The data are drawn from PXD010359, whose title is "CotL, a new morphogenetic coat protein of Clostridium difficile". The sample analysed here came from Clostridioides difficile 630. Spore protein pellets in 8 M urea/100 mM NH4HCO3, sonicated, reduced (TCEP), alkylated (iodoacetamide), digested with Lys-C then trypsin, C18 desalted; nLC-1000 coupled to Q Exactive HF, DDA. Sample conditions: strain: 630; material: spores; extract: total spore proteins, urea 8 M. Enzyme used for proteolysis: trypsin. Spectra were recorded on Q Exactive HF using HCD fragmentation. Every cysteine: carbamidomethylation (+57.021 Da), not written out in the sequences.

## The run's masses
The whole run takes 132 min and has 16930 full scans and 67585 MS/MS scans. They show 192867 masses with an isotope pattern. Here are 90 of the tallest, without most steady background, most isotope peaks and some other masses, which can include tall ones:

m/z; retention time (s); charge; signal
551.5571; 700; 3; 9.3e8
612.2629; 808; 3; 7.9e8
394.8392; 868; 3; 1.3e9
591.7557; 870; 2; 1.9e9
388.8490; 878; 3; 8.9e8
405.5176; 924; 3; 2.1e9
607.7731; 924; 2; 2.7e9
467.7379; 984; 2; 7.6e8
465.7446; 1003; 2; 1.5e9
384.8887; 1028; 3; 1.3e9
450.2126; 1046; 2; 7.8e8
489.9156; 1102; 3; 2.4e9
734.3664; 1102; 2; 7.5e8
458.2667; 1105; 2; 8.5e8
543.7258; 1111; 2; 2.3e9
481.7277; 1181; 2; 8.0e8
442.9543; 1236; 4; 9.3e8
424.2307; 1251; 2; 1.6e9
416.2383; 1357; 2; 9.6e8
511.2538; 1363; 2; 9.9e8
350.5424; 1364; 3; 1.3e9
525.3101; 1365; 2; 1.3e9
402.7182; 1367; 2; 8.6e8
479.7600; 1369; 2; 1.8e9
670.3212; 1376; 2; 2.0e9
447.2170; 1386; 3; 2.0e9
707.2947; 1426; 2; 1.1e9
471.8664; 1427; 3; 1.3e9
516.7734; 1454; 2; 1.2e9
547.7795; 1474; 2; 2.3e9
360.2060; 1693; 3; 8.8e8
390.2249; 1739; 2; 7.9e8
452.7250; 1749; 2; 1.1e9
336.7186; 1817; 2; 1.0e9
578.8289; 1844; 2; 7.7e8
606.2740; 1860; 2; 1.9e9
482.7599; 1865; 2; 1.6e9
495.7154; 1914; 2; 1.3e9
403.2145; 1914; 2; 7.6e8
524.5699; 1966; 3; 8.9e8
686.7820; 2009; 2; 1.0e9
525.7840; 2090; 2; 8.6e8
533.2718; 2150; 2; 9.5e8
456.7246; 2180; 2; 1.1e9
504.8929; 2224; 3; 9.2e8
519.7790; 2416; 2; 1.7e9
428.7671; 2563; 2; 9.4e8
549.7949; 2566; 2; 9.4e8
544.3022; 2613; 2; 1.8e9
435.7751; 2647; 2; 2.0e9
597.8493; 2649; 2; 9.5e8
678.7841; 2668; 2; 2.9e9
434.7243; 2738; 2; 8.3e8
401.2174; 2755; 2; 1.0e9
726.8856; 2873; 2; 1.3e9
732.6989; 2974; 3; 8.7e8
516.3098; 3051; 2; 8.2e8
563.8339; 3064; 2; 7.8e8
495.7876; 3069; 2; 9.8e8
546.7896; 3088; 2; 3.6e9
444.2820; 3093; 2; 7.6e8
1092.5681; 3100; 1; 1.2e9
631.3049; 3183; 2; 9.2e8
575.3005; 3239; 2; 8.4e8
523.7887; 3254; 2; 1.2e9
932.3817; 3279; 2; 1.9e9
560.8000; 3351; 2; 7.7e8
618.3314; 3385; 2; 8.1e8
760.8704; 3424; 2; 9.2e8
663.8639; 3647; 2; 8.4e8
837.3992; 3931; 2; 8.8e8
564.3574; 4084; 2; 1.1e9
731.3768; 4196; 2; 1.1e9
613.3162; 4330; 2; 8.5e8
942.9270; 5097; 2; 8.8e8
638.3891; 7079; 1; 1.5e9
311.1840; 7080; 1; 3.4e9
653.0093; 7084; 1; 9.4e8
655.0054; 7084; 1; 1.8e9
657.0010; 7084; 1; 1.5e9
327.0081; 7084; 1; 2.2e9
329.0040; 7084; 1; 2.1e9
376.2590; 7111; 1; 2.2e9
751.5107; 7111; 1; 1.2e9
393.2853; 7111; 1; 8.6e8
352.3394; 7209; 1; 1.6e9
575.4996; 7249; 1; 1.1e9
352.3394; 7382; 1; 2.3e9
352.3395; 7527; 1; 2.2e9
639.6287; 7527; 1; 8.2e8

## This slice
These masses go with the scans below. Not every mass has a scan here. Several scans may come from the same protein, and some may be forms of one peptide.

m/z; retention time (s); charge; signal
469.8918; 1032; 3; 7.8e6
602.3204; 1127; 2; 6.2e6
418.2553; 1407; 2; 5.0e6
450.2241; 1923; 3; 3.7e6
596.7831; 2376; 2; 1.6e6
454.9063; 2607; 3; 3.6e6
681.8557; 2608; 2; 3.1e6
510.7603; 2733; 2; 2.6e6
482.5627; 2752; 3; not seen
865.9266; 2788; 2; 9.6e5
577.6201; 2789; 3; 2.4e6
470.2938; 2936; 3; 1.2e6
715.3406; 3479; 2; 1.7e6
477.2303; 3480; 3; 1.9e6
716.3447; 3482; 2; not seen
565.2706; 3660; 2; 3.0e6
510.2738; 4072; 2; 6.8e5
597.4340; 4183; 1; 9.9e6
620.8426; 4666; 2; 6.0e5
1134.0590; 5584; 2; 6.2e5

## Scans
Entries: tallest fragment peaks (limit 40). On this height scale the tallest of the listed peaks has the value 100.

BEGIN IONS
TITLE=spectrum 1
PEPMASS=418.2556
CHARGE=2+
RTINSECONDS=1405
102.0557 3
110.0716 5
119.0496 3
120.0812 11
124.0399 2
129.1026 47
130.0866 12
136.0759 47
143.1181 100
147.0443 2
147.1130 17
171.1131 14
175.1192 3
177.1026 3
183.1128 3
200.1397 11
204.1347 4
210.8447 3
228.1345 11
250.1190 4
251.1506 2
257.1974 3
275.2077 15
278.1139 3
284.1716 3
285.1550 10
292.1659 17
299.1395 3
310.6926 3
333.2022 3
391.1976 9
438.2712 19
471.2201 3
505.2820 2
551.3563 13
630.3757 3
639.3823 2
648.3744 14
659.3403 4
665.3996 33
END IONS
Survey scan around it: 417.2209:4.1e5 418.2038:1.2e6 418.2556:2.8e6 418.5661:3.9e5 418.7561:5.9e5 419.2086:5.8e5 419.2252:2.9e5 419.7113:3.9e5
Peaks accounted for: 143.1181 (a2); 136.0759 (Imm-Y); 129.1026 (y1-H2O); 665.3996 (y5); 438.2712 (y3); 147.1130 (y1); 292.1659 (int(YK)); 275.2077 (y2); 171.1131 (b2); 648.3744 (y5-NH3); 551.3563 (y4); 130.0866 (y1-NH3); 228.1345 (int(LN)); 200.1397 (int(LN-CO)); 285.1550 (b3); 391.1976 (int(NLY)); 257.1974 (y2-H2O); 333.2022 (y5²⁺)
Interpretation: GLNLYKK (almost certain)
Protein: Acetyltransferase (CD630_21250, Q185R3)

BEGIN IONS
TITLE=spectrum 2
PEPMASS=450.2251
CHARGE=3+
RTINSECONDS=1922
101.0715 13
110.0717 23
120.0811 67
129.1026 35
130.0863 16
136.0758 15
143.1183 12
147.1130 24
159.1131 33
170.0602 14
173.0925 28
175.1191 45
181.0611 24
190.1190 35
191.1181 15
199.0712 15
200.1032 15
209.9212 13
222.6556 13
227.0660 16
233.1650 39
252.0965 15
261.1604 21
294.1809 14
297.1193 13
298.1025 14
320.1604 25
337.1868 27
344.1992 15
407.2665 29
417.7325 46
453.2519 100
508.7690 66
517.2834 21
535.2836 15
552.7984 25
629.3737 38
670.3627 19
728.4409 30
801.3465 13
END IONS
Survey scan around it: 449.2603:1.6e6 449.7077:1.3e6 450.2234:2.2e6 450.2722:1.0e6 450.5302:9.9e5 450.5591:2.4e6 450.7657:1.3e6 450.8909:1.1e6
Peaks accounted for: 453.2519 (y7²⁺); 120.0811 (Imm-F); 508.7690 (y8-NH3²⁺); 417.7325 (y6²⁺); 175.1191 (y1); 552.7984 (y9²⁺); 517.2834 (y8²⁺); 670.3627 (y5-NH3); 227.0660 (b2-H2O); 200.1032 (int(AQ)); 344.1992 (y5²⁺); 298.1025 (b3-H2O); 222.6556 (y3²⁺); 101.0715 (Imm-Q)
Interpretation: EDAQAFNEIRR (almost certain)
Protein: Acetyltransferase (CD630_21250, Q185R3)

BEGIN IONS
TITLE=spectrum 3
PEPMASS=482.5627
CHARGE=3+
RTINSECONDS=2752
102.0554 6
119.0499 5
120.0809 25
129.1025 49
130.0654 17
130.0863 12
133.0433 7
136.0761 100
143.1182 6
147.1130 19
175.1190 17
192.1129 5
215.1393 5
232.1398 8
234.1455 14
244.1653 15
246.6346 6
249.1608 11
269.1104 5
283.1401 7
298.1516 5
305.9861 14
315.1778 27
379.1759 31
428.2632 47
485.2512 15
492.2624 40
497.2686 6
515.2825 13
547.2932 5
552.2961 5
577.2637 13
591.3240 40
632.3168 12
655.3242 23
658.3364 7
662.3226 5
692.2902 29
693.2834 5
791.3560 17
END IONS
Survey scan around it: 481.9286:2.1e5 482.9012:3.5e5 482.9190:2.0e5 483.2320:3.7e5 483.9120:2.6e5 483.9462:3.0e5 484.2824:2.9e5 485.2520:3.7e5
Peaks accounted for: 136.0761 (Imm-Y); 428.2632 (y4-CH4SO); 591.3240 (y5-CH4SO); 492.2624 (y4); 379.1759 (y3); 692.2902 (b6); 315.1778 (y3-CH4SO); 120.0809 (Imm-F); 655.3242 (y5); 175.1190 (y1); 791.3560 (b7); 577.2637 (b5); 232.1398 (y2); 283.1401 (b3-H2O); 102.0554 (Imm-E); 246.6346 (y4²⁺)
Interpretation: DGKFEDVYIM[Oxidation]GR (almost certain)
Protein: Acetyltransferase (CD630_21250, Q185R3)

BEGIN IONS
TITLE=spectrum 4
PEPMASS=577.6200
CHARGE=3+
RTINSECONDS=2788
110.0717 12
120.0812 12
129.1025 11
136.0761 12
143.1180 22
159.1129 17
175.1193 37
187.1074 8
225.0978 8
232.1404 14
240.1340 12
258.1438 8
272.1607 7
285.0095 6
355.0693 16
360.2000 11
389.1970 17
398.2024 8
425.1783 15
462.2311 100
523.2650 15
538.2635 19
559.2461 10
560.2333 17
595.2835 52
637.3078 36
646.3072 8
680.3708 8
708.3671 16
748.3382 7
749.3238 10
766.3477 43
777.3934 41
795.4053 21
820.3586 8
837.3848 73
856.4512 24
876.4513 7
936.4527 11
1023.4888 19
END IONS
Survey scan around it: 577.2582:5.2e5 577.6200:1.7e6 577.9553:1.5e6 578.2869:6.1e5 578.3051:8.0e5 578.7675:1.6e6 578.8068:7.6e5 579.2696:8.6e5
Peaks accounted for: 837.3848 (y7); 595.2835 (b6); 766.3477 (y6); 777.3934 (b8-H2O); 175.1193 (y1); 637.3078 (y5); 795.4053 (b8); 538.2635 (b5); 1023.4888 (y9); 389.1970 (b8-H2O²⁺); 159.1129 (int(SV-CO)); 708.3671 (b7); 425.1783 (b4); 523.2650 (y4); 232.1404 (y2); 136.0761 (Imm-Y); 110.0717 (Imm-H); 240.1340 (int(GIS-H2O)); 936.4527 (y8); 360.2000 (y3); 749.3238 (y6-NH3); 680.3708 (a7); 398.2024 (b8²⁺); 820.3586 (y7-NH3); 225.0978 (b2); 187.1074 (int(SV)); 258.1438 (int(GIS)); 748.3382 (y6-H2O); 876.4513 (b9-H2O)
Interpretation: HSAEIGISVAENYQGR (almost certain)
Protein: Acetyltransferase (CD630_21250, Q185R3)

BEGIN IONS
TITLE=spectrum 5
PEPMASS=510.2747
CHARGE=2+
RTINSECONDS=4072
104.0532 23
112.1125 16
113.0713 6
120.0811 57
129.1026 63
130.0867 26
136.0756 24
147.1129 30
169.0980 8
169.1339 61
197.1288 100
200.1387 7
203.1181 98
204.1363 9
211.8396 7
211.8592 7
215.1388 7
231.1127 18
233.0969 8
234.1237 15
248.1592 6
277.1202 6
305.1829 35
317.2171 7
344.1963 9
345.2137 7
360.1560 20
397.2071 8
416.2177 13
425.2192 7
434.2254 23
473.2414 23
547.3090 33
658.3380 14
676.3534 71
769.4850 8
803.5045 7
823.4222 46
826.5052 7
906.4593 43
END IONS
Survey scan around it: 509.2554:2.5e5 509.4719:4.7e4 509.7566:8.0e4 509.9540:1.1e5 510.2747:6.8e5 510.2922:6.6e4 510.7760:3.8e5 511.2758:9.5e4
Peaks accounted for: 197.1288 (b2); 676.3534 (y6); 129.1026 (y1-H2O); 169.1339 (a2); 120.0811 (Imm-F); 823.4222 (y7); 305.1829 (y3); 547.3090 (y5); 147.1129 (y1); 130.0867 (y1-NH3); 473.2414 (b4); 434.2254 (y4); 112.1125 (a1); 658.3380 (y6-H2O); 416.2177 (y4-H2O); 344.1963 (b3); 248.1592 (y2); 277.1202 (int(FE))
Interpretation: [Delta:H(2)C(2)]-LGFEIEGTK (about even)
Protein: Acetyltransferase (CD630_21250, Q185R3), if the peptide is right

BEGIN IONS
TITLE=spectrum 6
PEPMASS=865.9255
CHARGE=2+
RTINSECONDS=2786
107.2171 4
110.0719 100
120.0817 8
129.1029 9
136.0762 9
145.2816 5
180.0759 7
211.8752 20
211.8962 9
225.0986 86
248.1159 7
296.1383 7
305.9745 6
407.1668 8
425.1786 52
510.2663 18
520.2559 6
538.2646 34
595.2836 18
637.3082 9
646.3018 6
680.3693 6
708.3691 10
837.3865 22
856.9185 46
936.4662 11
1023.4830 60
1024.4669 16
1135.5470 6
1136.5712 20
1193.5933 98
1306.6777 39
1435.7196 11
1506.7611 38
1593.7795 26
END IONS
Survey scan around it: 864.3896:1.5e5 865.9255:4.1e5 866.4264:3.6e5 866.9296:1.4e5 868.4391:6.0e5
Same neutral mass as scan 4, at another charge and at about the same time. The peaks in common include that scan's b2, b4, b5, b6, b7, y5, y7 and y9.
Peaks accounted for: 110.0719 (Imm-H); 1193.5933 (y11); 225.0986 (b2); 1023.4830 (y9); 425.1786 (b4); 856.9185 (prec-H2O²⁺); 1306.6777 (y12); 1506.7611 (y14); 538.2646 (b5); 1593.7795 (y15); 837.3865 (y7); 1136.5712 (y10); 510.2663 (a5); 595.2836 (b6); 1435.7196 (y13); 708.3691 (b7); 136.0762 (Imm-Y); 637.3082 (y5); 407.1668 (b4-H2O); 296.1383 (b3); 680.3693 (a7); 520.2559 (b5-H2O)
Interpretation: HSAEIGISVAENYQGR (almost certain)
Protein: Acetyltransferase (CD630_21250, Q185R3)

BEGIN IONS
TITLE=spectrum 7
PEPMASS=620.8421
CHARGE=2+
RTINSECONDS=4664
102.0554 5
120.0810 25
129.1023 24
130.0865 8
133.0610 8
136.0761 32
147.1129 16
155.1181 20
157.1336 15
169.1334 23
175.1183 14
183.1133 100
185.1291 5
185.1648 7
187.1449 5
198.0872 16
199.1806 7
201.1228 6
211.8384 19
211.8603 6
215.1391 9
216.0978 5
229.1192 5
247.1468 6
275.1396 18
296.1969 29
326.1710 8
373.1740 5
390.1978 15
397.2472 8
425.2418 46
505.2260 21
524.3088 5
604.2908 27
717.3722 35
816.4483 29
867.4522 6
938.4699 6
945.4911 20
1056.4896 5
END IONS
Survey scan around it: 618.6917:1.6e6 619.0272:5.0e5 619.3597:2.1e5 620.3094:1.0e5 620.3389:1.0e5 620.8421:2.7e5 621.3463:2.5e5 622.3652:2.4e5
Peaks accounted for: 183.1133 (b2); 425.2418 (b4); 717.3722 (y6); 816.4483 (y7); 296.1969 (b3); 604.2908 (y5); 129.1023 (y1-H2O); 505.2260 (y4); 155.1181 (a2); 945.4911 (y8); 147.1129 (y1); 390.1978 (y3); 397.2472 (a4); 130.0865 (y1-NH3); 201.1228 (int(EV-CO)); 373.1740 (y3-NH3); 229.1192 (int(EV)); 102.0554 (Imm-E); 524.3088 (b5)
Interpretation: [Delta:H(2)C(2)]-VGLEVIVDNEK (highly likely)
Protein: Acetyltransferase (CD630_21250, Q185R3)

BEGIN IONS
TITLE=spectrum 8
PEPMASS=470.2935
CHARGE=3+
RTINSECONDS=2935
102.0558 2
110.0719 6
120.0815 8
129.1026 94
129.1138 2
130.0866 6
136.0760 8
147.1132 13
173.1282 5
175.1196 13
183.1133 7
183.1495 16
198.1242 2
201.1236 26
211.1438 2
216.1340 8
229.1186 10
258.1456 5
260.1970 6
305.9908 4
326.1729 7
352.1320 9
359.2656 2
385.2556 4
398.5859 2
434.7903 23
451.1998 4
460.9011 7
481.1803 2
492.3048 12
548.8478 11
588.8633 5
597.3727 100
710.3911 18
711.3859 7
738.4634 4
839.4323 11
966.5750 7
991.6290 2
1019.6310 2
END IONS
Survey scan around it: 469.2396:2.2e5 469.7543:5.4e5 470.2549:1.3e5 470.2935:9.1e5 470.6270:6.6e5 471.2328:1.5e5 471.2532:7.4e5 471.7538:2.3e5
Peaks accounted for: 597.3727 (y10²⁺); 434.7903 (y7²⁺); 175.1196 (y1); 492.3048 (y8²⁺); 548.8478 (y9²⁺); 216.1340 (b2); 326.1729 (int(PID)); 966.5750 (y8-NH3); 588.8633 (y10-NH3²⁺); 385.2556 (y3); 738.4634 (y6-NH3); 198.1242 (b2-H2O); 129.1138 (Imm-R); 398.5859 (y10³⁺)
Interpretation: SKPIDITIRPIR (almost certain)
Protein: Acetyltransferase (CD630_21250, Q185R3)

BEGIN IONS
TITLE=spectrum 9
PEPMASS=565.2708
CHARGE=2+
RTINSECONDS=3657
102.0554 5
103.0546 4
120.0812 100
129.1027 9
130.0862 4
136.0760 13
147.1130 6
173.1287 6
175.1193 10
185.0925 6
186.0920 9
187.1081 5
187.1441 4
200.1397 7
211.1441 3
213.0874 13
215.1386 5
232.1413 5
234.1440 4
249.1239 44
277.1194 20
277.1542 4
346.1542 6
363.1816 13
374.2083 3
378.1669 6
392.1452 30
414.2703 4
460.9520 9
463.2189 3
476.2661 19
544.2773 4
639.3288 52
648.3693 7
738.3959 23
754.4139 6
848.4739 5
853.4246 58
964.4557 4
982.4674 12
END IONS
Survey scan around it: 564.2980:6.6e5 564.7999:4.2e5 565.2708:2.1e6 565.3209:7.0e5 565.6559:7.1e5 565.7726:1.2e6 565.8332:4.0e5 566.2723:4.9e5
Peaks accounted for: 120.0812 (Imm-F); 853.4246 (y7); 639.3288 (y5); 249.1239 (a2); 392.1452 (b3); 738.3959 (y6); 277.1194 (b2); 476.2661 (y4); 136.0760 (Imm-Y); 363.1816 (y3); 982.4674 (y8); 175.1193 (y1); 346.1542 (y3-NH3); 378.1669 (int(DVY)); 232.1413 (y2); 102.0554 (Imm-E); 964.4557 (y8-H2O); 277.1542 (int(YI))
Interpretation: FEDVYIMGR (almost certain)
Protein: Acetyltransferase (CD630_21250, Q185R3)

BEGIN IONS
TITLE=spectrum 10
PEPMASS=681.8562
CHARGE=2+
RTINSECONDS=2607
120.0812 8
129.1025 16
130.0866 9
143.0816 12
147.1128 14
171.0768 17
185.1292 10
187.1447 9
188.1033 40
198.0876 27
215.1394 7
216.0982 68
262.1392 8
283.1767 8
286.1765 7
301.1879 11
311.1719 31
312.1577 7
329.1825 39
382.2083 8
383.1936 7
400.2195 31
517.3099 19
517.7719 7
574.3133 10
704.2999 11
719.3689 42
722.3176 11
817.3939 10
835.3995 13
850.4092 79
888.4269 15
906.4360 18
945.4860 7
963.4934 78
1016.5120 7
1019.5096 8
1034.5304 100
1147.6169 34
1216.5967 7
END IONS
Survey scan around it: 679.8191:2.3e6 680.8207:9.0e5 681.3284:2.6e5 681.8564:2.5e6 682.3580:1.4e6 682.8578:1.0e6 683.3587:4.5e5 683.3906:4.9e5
Peaks accounted for: 1034.5304 (y9); 850.4092 (y7); 963.4934 (y8); 216.0982 (b2); 719.3689 (y6); 188.1033 (a2); 329.1825 (b3); 1147.6169 (y10); 400.2195 (b4); 311.1719 (b3-H2O); 198.0876 (b2-H2O); 517.3099 (y4); 129.1025 (y1-H2O); 147.1128 (y1); 301.1879 (a3); 185.1292 (int(LA)); 574.3133 (y10²⁺); 130.0866 (y1-NH3); 187.1447 (int(TL-CO)); 262.1392 (y2); 382.2083 (b4-H2O); 383.1936 (b4-NH3); 1216.5967 (b11); 286.1765 (int(TLA)); 1016.5120 (y9-H2O); 312.1577 (b3-NH3); 215.1394 (int(TL)); 945.4860 (y8-H2O); 517.7719 (y9²⁺)
Interpretation: NTLALMSDRVDK (almost certain)
Protein: Acetyltransferase (CD630_21250, Q185R3)

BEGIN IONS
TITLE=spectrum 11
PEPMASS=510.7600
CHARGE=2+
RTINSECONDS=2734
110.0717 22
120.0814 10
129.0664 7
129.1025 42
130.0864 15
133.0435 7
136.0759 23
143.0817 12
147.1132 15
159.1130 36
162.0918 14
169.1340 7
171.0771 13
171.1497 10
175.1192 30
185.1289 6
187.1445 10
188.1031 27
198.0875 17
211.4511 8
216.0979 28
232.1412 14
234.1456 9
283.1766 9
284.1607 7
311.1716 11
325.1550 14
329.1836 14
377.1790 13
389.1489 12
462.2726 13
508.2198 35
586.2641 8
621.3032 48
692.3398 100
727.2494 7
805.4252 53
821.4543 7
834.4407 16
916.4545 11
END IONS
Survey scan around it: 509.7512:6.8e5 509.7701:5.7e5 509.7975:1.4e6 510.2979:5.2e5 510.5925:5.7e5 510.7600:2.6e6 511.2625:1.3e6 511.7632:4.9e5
Relative to scan 10, this peptide measures about 342.19 Da lighter. Shared peaks include scan 10's b2 and b3. Moved by the same mass: that scan's y4 to 175.1192 (y1 here), y6 to 377.1790 (y3 here), y7 to 508.2198 (y4 here), y8 to 621.3032 (y5 here), y9 to 692.3398 (y6 here).
Peaks accounted for: 692.3398 (y6); 805.4252 (y7); 621.3032 (y5); 508.2198 (y4); 175.1192 (y1); 216.0979 (b2); 188.1031 (a2); 198.0875 (b2-H2O); 329.1836 (b3); 377.1790 (y3); 311.1716 (b3-H2O); 185.1289 (int(LA))
Interpretation: NTLALMSDR (almost certain)
Protein: Acetyltransferase (CD630_21250, Q185R3)

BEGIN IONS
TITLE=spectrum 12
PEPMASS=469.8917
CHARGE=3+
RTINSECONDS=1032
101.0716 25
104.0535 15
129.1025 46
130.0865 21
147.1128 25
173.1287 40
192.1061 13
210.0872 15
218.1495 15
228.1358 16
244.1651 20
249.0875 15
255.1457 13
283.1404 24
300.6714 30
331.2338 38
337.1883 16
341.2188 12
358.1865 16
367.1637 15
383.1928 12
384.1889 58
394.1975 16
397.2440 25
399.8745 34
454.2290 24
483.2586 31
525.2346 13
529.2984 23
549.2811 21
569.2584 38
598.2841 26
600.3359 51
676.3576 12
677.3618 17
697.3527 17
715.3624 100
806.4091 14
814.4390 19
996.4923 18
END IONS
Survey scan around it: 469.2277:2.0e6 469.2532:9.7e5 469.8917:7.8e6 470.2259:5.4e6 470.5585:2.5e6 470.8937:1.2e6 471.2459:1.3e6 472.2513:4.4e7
Peaks accounted for: no assignments
Interpretation: unassigned

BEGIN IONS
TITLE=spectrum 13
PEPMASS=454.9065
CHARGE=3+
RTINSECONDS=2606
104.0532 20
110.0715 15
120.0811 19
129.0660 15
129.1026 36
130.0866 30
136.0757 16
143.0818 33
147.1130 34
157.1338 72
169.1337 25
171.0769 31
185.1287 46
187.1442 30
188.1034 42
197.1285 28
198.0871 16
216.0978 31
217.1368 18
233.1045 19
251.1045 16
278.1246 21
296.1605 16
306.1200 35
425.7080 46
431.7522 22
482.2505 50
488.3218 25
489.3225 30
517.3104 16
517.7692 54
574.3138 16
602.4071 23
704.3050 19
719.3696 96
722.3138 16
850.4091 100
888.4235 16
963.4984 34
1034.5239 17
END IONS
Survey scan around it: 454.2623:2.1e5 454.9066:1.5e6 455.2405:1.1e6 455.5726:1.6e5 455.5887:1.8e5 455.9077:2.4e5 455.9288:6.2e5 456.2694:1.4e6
The same neutral mass as scan 10, in a different charge state and at about the same time. Recurring here: that scan's y1, y4, y6, y7, y8, y9, y9²⁺ and y10²⁺.
Peaks accounted for: 850.4091 (y7); 719.3696 (y6); 157.1338 (int(LA-CO)); 517.7692 (y9²⁺); 482.2505 (y8²⁺); 425.7080 (y7²⁺); 185.1287 (int(LA)); 188.1034 (a2); 129.1026 (y1-H2O); 147.1130 (y1); 963.4984 (y8); 216.0978 (b2); 130.0866 (y1-NH3); 104.0532 (Imm-M); 1034.5239 (y9); 574.3138 (y10²⁺); 517.3104 (y4); 198.0871 (b2-H2O)
Interpretation: NTLALMSDRVDK (almost certain)
Protein: Acetyltransferase (CD630_21250, Q185R3)

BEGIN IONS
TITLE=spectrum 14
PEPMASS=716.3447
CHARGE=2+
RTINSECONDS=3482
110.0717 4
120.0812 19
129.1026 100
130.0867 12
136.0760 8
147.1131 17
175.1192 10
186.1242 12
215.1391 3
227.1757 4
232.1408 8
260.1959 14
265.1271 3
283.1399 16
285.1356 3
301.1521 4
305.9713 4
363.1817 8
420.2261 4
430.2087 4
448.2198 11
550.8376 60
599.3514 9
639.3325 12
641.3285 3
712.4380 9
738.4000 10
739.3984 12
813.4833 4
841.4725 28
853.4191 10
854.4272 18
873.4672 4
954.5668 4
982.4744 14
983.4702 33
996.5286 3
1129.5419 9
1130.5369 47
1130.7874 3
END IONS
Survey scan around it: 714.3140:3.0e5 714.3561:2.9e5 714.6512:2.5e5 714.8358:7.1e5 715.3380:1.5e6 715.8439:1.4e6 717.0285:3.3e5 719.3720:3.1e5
Peaks accounted for: 1130.5369 (y9+i); 983.4702 (y8+i); 120.0812 (Imm-F); 854.4272 (y7+i); 283.1399 (b3-H2O); 982.4744 (y8); 639.3325 (y5); 739.3984 (y6+i); 448.2198 (b4); 738.4000 (y6); 853.4191 (y7); 175.1192 (y1); 1129.5419 (y9); 232.1408 (y2); 136.0760 (Imm-Y); 363.1817 (y3); 430.2087 (b4-H2O); 301.1521 (b3); 420.2261 (a4)
Interpretation: DGKFEDVYIMGR picked at isotope +2 (almost certain)
Protein: Acetyltransferase (CD630_21250, Q185R3)

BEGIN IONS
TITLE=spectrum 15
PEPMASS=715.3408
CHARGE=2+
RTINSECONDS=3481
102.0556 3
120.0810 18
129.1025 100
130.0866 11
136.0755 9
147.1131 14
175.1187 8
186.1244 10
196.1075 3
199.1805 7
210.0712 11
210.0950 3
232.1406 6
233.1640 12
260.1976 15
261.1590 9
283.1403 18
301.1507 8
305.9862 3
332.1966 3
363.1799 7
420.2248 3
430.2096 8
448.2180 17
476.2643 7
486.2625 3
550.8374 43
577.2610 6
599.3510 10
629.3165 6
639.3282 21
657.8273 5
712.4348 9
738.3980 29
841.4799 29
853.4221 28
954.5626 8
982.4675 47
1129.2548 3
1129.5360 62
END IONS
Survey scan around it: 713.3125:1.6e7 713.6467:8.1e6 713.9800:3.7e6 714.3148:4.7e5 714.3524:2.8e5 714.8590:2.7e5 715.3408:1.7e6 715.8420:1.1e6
Compared with scan 3, this peptide measures about 16.00 Da lighter. Shared peaks include that scan's b5, y1 and y2. Shifted by that mass: that scan's y3 to 363.1799, y4 to 476.2643, y5 to 639.3282.
Peaks accounted for: 1129.5360 (y9); 982.4675 (y8); 738.3980 (y6); 853.4221 (y7); 639.3282 (y5); 283.1403 (b3-H2O); 120.0810 (Imm-F); 448.2180 (b4); 186.1244 (int(GK)); 136.0755 (Imm-Y); 430.2096 (b4-H2O); 301.1507 (b3); 175.1187 (y1); 476.2643 (y4); 363.1799 (y3); 577.2610 (b5); 232.1406 (y2); 629.3165 (y10²⁺); 657.8273 (y11²⁺); 102.0556 (Imm-E); 420.2248 (a4)
Interpretation: DGKFEDVYIMGR (almost certain)
Protein: Acetyltransferase (CD630_21250, Q185R3)

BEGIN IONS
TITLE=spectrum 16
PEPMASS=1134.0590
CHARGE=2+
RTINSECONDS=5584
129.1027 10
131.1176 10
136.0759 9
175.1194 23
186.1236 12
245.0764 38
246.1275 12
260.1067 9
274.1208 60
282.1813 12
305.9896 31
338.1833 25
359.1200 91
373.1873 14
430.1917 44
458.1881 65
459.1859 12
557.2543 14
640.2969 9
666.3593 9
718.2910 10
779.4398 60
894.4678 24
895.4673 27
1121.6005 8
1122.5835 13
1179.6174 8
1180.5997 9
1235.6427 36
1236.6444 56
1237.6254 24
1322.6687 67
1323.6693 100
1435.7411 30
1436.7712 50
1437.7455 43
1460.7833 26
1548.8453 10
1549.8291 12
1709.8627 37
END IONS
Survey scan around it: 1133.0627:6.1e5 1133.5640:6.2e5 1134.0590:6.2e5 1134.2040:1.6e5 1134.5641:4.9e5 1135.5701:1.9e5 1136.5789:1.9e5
Peaks accounted for: no assignments
Interpretation: no confident match

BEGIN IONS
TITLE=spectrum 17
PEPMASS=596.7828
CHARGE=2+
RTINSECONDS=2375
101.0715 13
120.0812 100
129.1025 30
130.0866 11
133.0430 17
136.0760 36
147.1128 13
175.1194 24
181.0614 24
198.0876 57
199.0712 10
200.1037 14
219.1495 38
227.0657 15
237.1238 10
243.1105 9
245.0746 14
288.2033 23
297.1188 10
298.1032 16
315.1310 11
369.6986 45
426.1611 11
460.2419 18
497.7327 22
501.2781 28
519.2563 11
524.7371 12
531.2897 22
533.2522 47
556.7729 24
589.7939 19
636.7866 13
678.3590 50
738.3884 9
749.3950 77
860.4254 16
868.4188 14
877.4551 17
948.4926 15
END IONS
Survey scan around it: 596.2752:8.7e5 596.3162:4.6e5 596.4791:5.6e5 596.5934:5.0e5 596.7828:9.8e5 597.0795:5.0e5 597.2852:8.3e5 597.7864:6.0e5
Peaks accounted for: 120.0812 (Imm-F); 749.3950 (y6); 678.3590 (y5); 175.1194 (y1); 288.2033 (y2); 531.2897 (y4); 877.4551 (y7); 860.4254 (y7-NH3); 298.1032 (b3-H2O); 227.0657 (b2-H2O); 948.4926 (y8); 200.1037 (int(AQ)); 245.0746 (b2); 101.0715 (Imm-Q); 315.1310 (int(DAQ)); 426.1611 (b4-H2O)
Interpretation: EDAQAFNEIR (almost certain)
Protein: Acetyltransferase (CD630_21250, Q185R3)

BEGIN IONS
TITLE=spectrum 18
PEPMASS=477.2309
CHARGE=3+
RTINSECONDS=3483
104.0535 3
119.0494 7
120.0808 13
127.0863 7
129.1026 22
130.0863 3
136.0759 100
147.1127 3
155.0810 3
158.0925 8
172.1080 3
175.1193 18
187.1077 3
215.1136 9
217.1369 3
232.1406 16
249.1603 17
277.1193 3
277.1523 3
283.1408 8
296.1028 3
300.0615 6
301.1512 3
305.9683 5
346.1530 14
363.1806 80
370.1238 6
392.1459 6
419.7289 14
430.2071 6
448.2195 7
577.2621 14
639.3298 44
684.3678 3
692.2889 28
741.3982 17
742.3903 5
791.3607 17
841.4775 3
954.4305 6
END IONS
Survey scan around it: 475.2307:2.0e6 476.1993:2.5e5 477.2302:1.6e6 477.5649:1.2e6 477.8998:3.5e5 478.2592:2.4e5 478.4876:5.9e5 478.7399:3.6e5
Same neutral mass as scan 15, in a different charge state and at about the same time. Shared peaks include that scan's b3, b4, b5, y1, y2, y3 and y5.
Peaks accounted for: 136.0759 (Imm-Y); 363.1806 (y3); 639.3298 (y5); 692.2889 (b6); 175.1193 (y1); 791.3607 (b7); 232.1406 (y2); 346.1530 (y3-NH3); 577.2621 (b5); 120.0808 (Imm-F); 215.1136 (y2-NH3); 283.1408 (b3-H2O); 158.0925 (y1-NH3); 448.2195 (b4); 954.4305 (b8); 392.1459 (int(FED)); 430.2071 (b4-H2O); 301.1512 (b3); 104.0535 (Imm-M); 277.1193 (int(FE))
Interpretation: DGKFEDVYIMGR (almost certain)
Protein: Acetyltransferase (CD630_21250, Q185R3)

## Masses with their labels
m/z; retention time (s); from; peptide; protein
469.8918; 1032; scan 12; unassigned; -
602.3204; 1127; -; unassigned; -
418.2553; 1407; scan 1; GLNLYKK; Acetyltransferase (Q185R3)
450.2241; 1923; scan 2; EDAQAFNEIRR; Acetyltransferase (Q185R3)
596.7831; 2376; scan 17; EDAQAFNEIR; Acetyltransferase (Q185R3)
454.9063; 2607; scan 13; NTLALMSDRVDK; Acetyltransferase (Q185R3)
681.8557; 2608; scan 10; NTLALMSDRVDK; Acetyltransferase (Q185R3)
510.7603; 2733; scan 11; NTLALMSDR; Acetyltransferase (Q185R3)
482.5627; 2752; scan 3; DGKFEDVYIM[Oxidation]GR; Acetyltransferase (Q185R3)
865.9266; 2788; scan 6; HSAEIGISVAENYQGR; Acetyltransferase (Q185R3)
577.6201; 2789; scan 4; HSAEIGISVAENYQGR; Acetyltransferase (Q185R3)
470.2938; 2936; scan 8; SKPIDITIRPIR; Acetyltransferase (Q185R3)
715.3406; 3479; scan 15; DGKFEDVYIMGR; Acetyltransferase (Q185R3)
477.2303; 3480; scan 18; DGKFEDVYIMGR; Acetyltransferase (Q185R3)
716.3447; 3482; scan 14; DGKFEDVYIMGR picked at isotope +2; Acetyltransferase (Q185R3)
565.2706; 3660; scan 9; FEDVYIMGR; Acetyltransferase (Q185R3)
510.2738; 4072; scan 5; [Delta:H(2)C(2)]-LGFEIEGTK (uncertain); Acetyltransferase (Q185R3), if the peptide is right
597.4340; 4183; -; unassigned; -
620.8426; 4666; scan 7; [Delta:H(2)C(2)]-VGLEVIVDNEK; Acetyltransferase (Q185R3)
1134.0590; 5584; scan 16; unassigned; -

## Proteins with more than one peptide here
- Scans 1, 2, 3, 4, 6, 7, 8, 9, 10, 11, 13, 14, 15, 17 and 18: 10 peptides of Acetyltransferase (CD630_21250, Q185R3). These scans cover residues 2-13, 15-25, 32-43, 86-101, 124-141 and 157-168 of its 174 residues. Scan 5 may belong here too.